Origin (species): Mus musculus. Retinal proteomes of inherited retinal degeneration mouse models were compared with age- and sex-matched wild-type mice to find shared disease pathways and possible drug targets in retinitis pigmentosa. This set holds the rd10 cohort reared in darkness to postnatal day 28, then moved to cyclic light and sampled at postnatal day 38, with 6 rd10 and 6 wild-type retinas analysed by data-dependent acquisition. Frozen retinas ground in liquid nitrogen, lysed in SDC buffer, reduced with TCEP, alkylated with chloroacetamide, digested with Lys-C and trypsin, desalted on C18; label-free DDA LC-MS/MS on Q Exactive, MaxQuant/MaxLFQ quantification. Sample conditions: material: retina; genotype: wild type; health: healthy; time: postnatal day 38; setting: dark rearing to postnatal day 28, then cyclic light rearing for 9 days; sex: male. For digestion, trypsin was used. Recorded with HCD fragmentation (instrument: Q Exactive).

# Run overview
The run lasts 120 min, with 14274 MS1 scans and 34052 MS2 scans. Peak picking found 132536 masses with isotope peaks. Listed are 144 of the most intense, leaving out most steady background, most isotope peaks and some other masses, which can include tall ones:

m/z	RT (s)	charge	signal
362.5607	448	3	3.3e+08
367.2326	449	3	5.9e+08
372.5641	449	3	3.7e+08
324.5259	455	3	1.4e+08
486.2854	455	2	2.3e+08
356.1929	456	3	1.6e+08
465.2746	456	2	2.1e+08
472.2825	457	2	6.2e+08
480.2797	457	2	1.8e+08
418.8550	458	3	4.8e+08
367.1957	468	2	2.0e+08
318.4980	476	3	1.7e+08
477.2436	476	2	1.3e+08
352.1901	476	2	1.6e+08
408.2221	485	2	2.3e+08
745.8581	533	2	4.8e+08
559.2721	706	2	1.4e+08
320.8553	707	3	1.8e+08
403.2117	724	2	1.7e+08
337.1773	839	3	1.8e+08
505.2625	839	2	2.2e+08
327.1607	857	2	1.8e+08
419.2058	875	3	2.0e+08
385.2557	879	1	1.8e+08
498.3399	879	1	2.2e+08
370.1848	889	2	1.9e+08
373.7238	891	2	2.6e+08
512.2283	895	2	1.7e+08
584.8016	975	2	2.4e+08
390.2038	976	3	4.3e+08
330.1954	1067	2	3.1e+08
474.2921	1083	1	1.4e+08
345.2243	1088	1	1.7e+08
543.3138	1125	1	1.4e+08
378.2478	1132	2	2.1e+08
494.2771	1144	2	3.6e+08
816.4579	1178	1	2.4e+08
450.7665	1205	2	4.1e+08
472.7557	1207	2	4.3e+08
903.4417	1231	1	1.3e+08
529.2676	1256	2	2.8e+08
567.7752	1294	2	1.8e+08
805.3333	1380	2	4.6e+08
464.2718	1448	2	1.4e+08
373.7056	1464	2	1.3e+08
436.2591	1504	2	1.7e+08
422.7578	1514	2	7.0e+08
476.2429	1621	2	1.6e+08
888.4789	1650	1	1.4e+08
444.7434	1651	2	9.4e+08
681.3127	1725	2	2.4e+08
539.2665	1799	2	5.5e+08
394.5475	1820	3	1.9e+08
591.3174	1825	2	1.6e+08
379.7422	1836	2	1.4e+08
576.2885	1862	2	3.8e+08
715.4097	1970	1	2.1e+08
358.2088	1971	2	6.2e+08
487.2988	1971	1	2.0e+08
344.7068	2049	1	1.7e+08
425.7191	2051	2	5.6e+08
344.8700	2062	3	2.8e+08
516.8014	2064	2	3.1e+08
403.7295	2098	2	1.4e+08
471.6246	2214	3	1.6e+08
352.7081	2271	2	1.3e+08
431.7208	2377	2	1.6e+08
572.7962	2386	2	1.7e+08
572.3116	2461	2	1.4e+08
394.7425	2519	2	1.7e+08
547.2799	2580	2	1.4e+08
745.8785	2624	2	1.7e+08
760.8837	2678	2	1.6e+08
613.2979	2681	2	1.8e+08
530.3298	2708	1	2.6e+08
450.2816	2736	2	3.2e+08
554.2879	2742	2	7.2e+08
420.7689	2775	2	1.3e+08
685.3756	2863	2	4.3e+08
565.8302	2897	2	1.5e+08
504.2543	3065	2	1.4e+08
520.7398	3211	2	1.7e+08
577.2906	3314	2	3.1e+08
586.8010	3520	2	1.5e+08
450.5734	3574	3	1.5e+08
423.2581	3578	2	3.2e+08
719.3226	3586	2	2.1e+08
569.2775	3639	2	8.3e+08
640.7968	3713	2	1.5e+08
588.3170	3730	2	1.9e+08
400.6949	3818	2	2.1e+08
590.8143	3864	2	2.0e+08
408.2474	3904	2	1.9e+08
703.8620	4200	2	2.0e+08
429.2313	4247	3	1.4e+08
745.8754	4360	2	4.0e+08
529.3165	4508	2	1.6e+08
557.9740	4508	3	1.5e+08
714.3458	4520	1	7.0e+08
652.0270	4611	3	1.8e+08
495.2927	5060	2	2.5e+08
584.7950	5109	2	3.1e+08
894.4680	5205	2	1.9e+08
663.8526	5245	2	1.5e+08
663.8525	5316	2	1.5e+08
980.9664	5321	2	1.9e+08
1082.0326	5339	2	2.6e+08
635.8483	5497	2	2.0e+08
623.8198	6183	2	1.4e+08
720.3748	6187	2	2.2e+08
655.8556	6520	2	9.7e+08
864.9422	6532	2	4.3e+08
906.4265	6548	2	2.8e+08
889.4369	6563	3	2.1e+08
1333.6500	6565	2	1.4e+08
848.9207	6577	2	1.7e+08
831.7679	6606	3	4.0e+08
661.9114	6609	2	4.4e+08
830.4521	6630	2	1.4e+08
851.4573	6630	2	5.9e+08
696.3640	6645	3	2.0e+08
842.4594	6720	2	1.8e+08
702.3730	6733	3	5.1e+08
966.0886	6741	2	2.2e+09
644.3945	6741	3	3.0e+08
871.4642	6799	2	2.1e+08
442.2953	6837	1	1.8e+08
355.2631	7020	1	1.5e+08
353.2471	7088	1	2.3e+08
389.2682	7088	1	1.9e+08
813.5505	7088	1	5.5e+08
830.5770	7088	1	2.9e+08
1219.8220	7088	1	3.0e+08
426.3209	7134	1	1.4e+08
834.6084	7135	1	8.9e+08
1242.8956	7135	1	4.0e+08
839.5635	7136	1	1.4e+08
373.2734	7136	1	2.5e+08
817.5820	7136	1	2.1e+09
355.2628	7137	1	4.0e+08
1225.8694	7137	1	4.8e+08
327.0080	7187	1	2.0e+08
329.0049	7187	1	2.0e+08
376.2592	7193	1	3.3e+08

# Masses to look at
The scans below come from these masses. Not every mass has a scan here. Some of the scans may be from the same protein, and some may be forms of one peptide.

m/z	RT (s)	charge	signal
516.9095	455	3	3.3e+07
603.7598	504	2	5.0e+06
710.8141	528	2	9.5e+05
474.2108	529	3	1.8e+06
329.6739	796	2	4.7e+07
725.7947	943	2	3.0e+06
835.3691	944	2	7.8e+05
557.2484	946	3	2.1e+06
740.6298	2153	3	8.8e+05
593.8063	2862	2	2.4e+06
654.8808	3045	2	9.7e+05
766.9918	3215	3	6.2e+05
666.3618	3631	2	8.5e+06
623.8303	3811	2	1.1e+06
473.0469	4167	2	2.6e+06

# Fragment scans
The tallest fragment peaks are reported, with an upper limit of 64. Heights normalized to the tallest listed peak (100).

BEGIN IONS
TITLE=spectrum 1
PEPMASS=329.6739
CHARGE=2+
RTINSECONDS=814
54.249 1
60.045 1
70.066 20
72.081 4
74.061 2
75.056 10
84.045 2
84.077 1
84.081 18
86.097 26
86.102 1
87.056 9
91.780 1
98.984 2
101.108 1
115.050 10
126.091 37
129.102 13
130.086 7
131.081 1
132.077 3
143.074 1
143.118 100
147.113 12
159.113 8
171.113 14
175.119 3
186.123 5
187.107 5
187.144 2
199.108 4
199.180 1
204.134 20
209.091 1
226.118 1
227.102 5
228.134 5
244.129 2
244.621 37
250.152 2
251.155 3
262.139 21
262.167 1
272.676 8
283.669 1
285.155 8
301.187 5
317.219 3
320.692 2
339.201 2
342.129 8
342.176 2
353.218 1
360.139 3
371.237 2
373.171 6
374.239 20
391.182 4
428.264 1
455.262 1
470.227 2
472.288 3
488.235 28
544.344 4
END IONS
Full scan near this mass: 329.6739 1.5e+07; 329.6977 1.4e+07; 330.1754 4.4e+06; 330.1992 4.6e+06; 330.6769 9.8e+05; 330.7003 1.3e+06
Annotation:
* 391.18 = y4
* 488.24 = y5 +P
* 171.11 = b2 +VA
* 373.17 = y4-18
* 470.23 = y5-18
* 250.15 = b3-18
* 143.12 = a2
* 60.05 = imm S
* 70.07 = imm P
* 72.08 = imm V
* 74.06 = imm T
Putative IDs:
  VAPSTSP [70%]

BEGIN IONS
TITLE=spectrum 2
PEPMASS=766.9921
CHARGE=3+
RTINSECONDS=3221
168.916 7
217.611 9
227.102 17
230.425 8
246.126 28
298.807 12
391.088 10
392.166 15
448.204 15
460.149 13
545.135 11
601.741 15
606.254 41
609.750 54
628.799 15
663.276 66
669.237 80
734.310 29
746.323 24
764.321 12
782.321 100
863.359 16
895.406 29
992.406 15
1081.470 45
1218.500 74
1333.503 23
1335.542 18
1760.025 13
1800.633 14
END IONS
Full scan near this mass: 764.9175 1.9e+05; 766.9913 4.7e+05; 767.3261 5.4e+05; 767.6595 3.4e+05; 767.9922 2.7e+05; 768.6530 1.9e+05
Annotation:
* 606.25 = y5
* 663.28 = y6 +G
* 734.31 = y7 +A
* 863.36 = y8 +E
* 992.41 = y9 +E
* 1218.50 = y11 +PE
* 609.75 = y11^2+
* 1333.50 = y12 +D
* 669.24 = b7
* 782.32 = b8 +I
* 895.41 = b9 +I
* 448.20 = b9^2+
* 1081.47 = b11 +AD
* 764.32 = b8-18
* 227.10 = internal PE
* 460.15 = internal PSC[Carbamidomethyl]D
Putative IDs:
  HAAGC[Carbamidomethyl]GDIIADPEEEAGPSC[Carbamidomethyl]DK [90%]

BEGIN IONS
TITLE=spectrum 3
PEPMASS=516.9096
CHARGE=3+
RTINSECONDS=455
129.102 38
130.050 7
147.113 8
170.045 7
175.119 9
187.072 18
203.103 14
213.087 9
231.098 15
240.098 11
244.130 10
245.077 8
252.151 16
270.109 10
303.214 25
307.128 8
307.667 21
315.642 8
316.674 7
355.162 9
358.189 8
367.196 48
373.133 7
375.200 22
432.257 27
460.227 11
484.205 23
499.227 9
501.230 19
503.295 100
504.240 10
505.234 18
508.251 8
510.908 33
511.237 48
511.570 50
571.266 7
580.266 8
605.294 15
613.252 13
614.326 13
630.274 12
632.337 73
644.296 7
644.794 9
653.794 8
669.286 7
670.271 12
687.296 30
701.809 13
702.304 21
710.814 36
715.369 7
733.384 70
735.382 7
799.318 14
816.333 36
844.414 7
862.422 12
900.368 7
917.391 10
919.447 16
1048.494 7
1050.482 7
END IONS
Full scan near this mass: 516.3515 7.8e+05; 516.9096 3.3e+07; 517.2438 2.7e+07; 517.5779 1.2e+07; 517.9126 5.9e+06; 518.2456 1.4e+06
Annotation:
* 147.11 = y1 +K
* 303.21 = y2 +R
* 432.26 = y3 +E
* 503.30 = y4 +A
* 252.15 = y4^2+
* 632.34 = y5 +E
* 316.67 = y5^2+
* 733.38 = y6 +T
* 367.20 = y6^2+
* 862.42 = y7 +E
* 919.45 = y8 +G
* 460.23 = y8^2+
* 1048.49 = y9 +E
* 710.81 = y12^2+ +DEQ
* 244.13 = b2 +KD
* 501.23 = b4 +EQ
* 630.27 = b5 +E
* 315.64 = b5^2+
* 687.30 = b6 +G
* 816.33 = b7 +E
* 917.39 = b8 +T
* 701.81 = b12^2+
* 129.10 = y1-18
* 614.33 = y5-18
* 307.67 = y5-18^2+
* 715.37 = y6-18
* 358.19 = y6-18^2+
* 844.41 = y7-18
* 580.27 = y10-17^2+
* 644.30 = y11-18^2+
* 644.79 = y11-17^2+
* 702.30 = y12-17^2+
* 355.16 = b3-18
* 484.21 = b4-17
* 613.25 = b5-17
* 307.13 = b5-17^2+
* 669.29 = b6-18
* 670.27 = b6-17
* 799.32 = b7-17
* 900.37 = b8-17
* 510.91 = prec-18^3+
* 511.24 = prec-17^3+
* 187.07 = internal EG
* 203.10 = internal ET-28
* 213.09 = internal ET-18
* 231.10 = internal ET
* 245.08 = internal DE
* 373.13 = internal DEQ
* 511.57 = prec-17^3+ M+1
Putative IDs:
  KDEQEGETEAERK [99%]

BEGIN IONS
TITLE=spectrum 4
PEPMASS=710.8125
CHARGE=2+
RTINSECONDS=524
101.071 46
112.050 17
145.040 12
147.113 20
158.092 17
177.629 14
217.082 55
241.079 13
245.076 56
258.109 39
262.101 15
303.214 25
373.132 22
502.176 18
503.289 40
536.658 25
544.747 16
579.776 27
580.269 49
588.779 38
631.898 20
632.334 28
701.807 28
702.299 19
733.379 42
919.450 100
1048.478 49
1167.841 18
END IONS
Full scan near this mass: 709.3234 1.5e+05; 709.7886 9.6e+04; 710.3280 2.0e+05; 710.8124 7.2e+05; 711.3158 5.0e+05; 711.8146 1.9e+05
Against scan 3, this peptide measures about 128.10 Da lighter. The peaks in common include scan 3's y1, y2, y4, y5, y6, y8 and y9. Moved by the same mass: scan 3's b4 to 373.13 (b3 here), b5 to 502.18 (b4 here).
Annotation:
* 147.11 = y1 +K
* 303.21 = y2 +R
* 503.29 = y4 +AE
* 632.33 = y5 +E
* 733.38 = y6 +T
* 919.45 = y8 +GE
* 1048.48 = y9 +E
* 588.78 = y10^2+ +Q
* 245.08 = b2 +DE
* 373.13 = b3 +Q
* 502.18 = b4 +E
* 579.78 = y10-18^2+
* 580.27 = y10-17^2+
* 217.08 = a2
* 701.81 = prec-18^2+
* 702.30 = prec-17^2+
* 258.11 = internal EQ
* 101.07 = imm Q
Putative IDs:
  DEQEGETEAERK [99%]

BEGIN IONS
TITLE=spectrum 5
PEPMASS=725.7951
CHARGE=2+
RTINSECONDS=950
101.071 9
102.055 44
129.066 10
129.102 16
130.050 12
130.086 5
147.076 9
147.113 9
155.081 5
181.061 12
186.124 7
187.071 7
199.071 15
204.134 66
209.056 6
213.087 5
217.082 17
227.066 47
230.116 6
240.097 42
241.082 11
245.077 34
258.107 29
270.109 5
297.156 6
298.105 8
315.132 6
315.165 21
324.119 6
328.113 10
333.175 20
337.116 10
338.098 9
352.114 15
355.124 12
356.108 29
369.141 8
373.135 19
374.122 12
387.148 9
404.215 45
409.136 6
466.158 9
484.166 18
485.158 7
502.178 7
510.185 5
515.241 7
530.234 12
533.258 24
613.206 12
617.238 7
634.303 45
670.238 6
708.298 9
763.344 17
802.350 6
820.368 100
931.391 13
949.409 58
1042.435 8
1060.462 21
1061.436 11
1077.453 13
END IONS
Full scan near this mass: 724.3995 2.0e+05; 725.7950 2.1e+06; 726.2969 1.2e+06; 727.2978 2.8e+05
Annotation:
* 147.11 = y1 +K
* 204.13 = y2 +G
* 333.18 = y3 +E
* 404.22 = y4 +A
* 533.26 = y5 +E
* 634.30 = y6 +T
* 763.34 = y7 +E
* 820.37 = y8 +G
* 949.41 = y9 +E
* 245.08 = b2 +ED
* 374.12 = b3 +E
* 502.18 = b4 +Q
* 129.10 = y1-18
* 130.09 = y1-17
* 186.12 = y2-18
* 315.17 = y3-18
* 515.24 = y5-18
* 802.35 = y8-18
* 931.39 = y9-18
* 530.23 = y10-18^2+
* 227.07 = b2-18
* 356.11 = b3-18
* 484.17 = b4-18
* 613.21 = b5-18
* 102.06 = a1
* 217.08 = a2
* 187.07 = internal EG
* 240.10 = internal EQ-18
* 258.11 = internal EQ
* 315.13 = internal QEG
* 355.12 = internal DEQ-18
* 369.14 = internal EQE-18
* 373.14 = internal DEQ
* 387.15 = internal EQE
* 101.07 = imm Q
Putative IDs:
  EDEQEGETEAEGK [99%]

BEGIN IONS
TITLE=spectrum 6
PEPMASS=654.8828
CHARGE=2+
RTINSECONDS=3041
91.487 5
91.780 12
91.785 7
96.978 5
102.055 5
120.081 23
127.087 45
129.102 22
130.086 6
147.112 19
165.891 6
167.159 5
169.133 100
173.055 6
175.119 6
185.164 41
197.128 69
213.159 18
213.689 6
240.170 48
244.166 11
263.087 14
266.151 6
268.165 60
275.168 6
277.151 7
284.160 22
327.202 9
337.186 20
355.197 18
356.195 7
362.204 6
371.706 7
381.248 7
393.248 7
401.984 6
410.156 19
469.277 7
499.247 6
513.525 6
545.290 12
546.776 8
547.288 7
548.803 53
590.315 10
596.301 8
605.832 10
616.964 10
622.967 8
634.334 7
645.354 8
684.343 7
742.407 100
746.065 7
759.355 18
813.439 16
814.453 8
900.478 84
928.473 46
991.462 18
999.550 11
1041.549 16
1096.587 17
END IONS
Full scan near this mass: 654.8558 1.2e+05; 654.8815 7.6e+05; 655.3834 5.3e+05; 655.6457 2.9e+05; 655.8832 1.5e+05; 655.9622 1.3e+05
Annotation:
* 147.11 = y1 +K
* 275.17 = y2 +Q
* 362.20 = y3 +S
* 645.35 = y6 +PVS
* 742.41 = y7 +P
* 371.71 = y7^2+
* 813.44 = y8 +A
* 900.48 = y9 +S
* 999.55 = y10 +V
* 1096.59 = y11 +P
* 548.80 = y11^2+
* 213.16 = b2 +VI
* 129.10 = y1-18
* 130.09 = y1-17
* 185.16 = a2
* 266.15 = internal APP
* 284.16 = internal PVS
* 355.20 = internal PVSA
* 499.25 = internal PVSSQ
* 596.30 = internal PPVSSQ
Putative IDs:
  VIPVSAPPVSSQK [99%]

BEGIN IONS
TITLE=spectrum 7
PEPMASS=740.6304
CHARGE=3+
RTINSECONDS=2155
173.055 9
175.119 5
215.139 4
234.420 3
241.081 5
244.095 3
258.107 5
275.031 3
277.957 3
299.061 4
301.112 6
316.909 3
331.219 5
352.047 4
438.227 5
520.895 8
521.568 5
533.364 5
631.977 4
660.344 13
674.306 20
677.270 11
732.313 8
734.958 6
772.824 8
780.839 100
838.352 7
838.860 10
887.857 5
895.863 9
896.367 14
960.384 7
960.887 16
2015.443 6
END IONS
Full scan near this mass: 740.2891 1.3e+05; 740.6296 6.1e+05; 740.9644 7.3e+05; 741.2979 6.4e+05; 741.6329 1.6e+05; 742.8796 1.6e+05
Annotation:
* 175.12 = y1 +R
* 331.22 = y2 +R
* 660.34 = y5 +EAE
* 732.31 = y12^2+
* 780.84 = y13^2+ +P
* 838.35 = y14^2+ +D
* 895.86 = y15^2+ +D
* 960.38 = y16^2+ +E
* 173.06 = b2 +GD
* 301.11 = b3 +Q
* 734.96 = prec-17^3+
* 258.11 = internal QE
* 838.86 = y14^2+ M+1
* 896.37 = y15^2+ M+1
Putative IDs:
  GDQEDDPGC[Carbamidomethyl]QEDVDEAERR [99%]

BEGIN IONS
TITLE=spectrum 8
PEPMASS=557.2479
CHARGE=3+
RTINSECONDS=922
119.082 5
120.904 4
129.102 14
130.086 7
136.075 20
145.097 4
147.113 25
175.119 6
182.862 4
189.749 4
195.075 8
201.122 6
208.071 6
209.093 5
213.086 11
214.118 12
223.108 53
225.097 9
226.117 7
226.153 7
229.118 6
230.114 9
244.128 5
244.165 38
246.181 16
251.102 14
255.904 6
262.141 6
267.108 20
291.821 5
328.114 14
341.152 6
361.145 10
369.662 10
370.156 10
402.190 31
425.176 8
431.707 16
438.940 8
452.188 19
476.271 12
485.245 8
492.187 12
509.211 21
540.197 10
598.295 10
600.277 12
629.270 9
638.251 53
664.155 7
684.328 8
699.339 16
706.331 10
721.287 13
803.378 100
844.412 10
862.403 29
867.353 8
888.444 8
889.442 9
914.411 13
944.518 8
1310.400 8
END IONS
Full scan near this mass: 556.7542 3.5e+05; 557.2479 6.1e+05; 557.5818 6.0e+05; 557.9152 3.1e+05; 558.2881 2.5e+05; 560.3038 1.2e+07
Annotation:
* 147.11 = y1 +K
* 246.18 = y2 +V
* 476.27 = y4 +TE
* 706.33 = y6 +DD
* 803.38 = y7 +P
* 402.19 = y7^2+
* 267.11 = b2 +HE
* 452.19 = b4 +GQ
* 509.21 = b5 +G
* 638.25 = b6 +E
* 370.16 = b7^2+ +T
* 867.35 = b8 +Q
* 129.10 = y1-18
* 130.09 = y1-17
* 914.41 = y8-17
* 492.19 = b5-17
* 721.29 = b7-18
* 361.15 = b7-18^2+
* 425.18 = b8-18^2+
* 201.12 = internal EV-28
* 213.09 = internal PD
* 226.12 = internal QP
* 229.12 = internal EV
* 230.11 = internal TQ
* 328.11 = internal PDD
Putative IDs:
  HEGQGETQPDDTEVK [99%]

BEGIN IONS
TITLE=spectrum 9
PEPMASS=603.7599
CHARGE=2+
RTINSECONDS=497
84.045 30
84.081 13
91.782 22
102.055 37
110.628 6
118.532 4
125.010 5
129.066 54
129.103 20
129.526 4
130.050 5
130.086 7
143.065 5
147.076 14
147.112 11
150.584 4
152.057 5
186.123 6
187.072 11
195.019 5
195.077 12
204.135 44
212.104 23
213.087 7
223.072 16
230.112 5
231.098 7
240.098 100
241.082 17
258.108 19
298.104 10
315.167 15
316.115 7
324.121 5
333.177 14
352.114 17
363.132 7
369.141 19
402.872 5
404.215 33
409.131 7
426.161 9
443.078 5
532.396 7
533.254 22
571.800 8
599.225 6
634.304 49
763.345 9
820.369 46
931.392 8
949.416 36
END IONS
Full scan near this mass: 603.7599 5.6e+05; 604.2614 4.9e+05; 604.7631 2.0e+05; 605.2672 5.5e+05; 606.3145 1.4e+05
Relative to scan 5, this peptide measures about 244.07 Da lighter. Shared peaks include that scan's y2, y3, y4, y5, y6, y7, y8 and y9. Moved by the same mass: scan 5's b4 to 258.11 (b2 here).
Annotation:
* 147.11 = y1 +K
* 204.14 = y2 +G
* 333.18 = y3 +E
* 404.22 = y4 +A
* 533.25 = y5 +E
* 634.30 = y6 +T
* 763.35 = y7 +E
* 820.37 = y8 +G
* 949.42 = y9 +E
* 258.11 = b2 +EQ
* 129.10 = y1-18
* 130.09 = y1-17
* 186.12 = y2-18
* 315.17 = y3-18
* 931.39 = y9-18
* 240.10 = b2-18
* 241.08 = b2-17
* 369.14 = b3-18
* 426.16 = b4-18
* 102.06 = a1
* 230.11 = a2
* 187.07 = internal EG
* 213.09 = internal ET-18
* 231.10 = internal ET
* 298.10 = internal EGE-18
* 316.12 = internal EGE
* 84.05 = imm E-18
* 84.08 = imm K-17
Putative IDs:
  EQEGETEAEGK [99%]

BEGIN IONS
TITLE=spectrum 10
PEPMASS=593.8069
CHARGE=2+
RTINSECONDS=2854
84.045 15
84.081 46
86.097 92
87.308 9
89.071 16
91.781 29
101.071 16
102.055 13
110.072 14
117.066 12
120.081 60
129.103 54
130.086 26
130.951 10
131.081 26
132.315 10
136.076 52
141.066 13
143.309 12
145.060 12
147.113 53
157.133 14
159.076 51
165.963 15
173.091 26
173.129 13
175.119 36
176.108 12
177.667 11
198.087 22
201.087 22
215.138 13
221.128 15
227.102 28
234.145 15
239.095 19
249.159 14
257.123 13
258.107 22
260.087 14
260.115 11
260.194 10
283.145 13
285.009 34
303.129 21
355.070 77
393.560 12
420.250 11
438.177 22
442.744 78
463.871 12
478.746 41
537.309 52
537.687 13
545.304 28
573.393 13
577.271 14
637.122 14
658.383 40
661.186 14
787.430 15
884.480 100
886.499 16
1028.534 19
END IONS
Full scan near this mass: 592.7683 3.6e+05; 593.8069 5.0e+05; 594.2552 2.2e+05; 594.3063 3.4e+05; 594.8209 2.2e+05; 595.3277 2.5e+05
Annotation:
* 175.12 = y1 +R
* 545.30 = y4 +QEL
* 658.38 = y5 +I
* 787.43 = y6 +E
* 884.48 = y7 +P
* 442.74 = y7^2+
* 1028.53 = y9 +GS
* 159.08 = b2 +AS
* 303.13 = b4 +GS
* 141.07 = b2-18
* 198.09 = b3-18
* 131.08 = a2
* 84.05 = imm E-18
* 86.10 = imm L/I
* 101.07 = imm Q
* 102.06 = imm E
Putative IDs:
  ASGSPEIQELR [99%]

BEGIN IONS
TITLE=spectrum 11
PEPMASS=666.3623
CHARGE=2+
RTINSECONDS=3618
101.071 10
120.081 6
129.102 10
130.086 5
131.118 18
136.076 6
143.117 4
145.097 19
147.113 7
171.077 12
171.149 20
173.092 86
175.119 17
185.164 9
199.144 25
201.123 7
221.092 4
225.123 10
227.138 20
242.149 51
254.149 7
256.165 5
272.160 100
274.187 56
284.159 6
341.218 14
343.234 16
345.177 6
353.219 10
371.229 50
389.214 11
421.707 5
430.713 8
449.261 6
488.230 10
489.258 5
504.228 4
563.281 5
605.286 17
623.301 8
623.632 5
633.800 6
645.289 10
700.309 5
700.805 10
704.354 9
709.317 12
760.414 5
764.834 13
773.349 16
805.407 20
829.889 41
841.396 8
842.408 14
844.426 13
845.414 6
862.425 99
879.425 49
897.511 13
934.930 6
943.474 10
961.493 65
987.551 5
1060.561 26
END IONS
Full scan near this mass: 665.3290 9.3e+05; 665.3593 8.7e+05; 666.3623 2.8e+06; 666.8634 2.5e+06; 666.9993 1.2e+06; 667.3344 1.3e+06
Annotation:
* 175.12 = y1 +R
* 274.19 = y2 +V
* 389.21 = y3 +D
* 605.29 = y5 +TD
* 704.35 = y6 +V
* 805.41 = y7 +T
* 862.43 = y8 +G
* 961.49 = y9 +V
* 1060.56 = y10 +V
* 173.09 = b2 +TA
* 272.16 = b3 +V
* 371.23 = b4 +V
* 943.47 = y9-18
* 254.15 = b3-18
* 353.22 = b4-18
* 145.10 = a2
* 343.23 = a4
* 171.15 = internal VV-28
* 199.14 = internal VV
* 201.12 = internal TV
* 256.17 = internal VVG
Putative IDs:
  TAVVVGTVTDDVR [99%]

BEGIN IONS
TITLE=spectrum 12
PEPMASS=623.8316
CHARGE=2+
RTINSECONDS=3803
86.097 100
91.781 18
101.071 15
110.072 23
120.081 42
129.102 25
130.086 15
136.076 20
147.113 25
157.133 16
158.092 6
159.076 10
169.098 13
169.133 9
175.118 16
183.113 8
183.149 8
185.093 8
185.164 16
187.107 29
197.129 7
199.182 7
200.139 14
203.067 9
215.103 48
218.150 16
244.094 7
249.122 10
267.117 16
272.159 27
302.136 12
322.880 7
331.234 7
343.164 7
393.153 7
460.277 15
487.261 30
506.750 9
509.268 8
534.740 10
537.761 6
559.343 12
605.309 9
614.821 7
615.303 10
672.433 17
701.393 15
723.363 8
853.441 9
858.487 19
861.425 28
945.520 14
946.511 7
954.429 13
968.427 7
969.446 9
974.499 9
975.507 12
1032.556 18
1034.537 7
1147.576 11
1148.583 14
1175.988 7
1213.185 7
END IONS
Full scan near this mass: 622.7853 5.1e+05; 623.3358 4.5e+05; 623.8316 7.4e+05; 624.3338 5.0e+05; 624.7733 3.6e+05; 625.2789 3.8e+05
Annotation:
* 147.11 = y1 +K
* 218.15 = y2 +A
* 331.23 = y3 +L
* 460.28 = y4 +E
* 559.34 = y5 +V
* 672.43 = y6 +I
* 858.49 = y8 +GE
* 945.52 = y9 +S
* 1032.56 = y10 +S
* 1147.58 = y11 +D
* 215.10 = b2 +VD
* 302.14 = b3 +S
* 129.10 = y1-18
* 130.09 = y1-17
* 200.14 = y2-18
* 187.11 = a2
* 614.82 = prec-18^2+
* 86.10 = imm L/I
* 1148.58 = y11 M+1
Putative IDs:
  VDSSGEIVELAK [99%]

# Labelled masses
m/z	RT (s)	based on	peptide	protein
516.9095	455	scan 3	KDEQEGETEAERK	Slc24a1
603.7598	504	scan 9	EQEGETEAEGK	Slc24a1
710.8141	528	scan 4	DEQEGETEAERK	Slc24a1
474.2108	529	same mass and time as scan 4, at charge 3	DEQEGETEAERK	Slc24a1
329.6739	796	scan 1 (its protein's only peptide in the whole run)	VAPSTSP (uncertain)	Pilrb1, if the peptide is right (rests on one peptide)
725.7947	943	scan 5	EDEQEGETEAEGK	Slc24a1
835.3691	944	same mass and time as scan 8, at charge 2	HEGQGETQPDDTEVK	Slc24a1
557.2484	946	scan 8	HEGQGETQPDDTEVK	Slc24a1
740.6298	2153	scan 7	GDQEDDPGC[Carbamidomethyl]QEDVDEAERR	Slc24a1
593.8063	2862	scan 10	ASGSPEIQELR	Mpp4
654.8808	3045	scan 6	VIPVSAPPVSSQK	Mpp4
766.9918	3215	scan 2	HAAGC[Carbamidomethyl]GDIIADPEEEAGPSC[Carbamidomethyl]DK	a variant or close relative of Amer2
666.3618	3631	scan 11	TAVVVGTVTDDVR	Rpl18
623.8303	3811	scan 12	VDSSGEIVELAK	Myg1
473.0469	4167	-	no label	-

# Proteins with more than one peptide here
- Scans 3, 4, 5, 7, 8 and 9: 6 peptides of Sodium/potassium/calcium exchanger 1 (Slc24a1, Q91WD8). These scans cover residues 701-719, 737-749, 763-786 and 852-866 of its 1130 residues.
- Scans 6 and 10: 2 peptides of MAGUK p55 subfamily member 4 (Mpp4, Q6P7F1). These scans cover residues 100-110 and 230-242 of its 635 residues.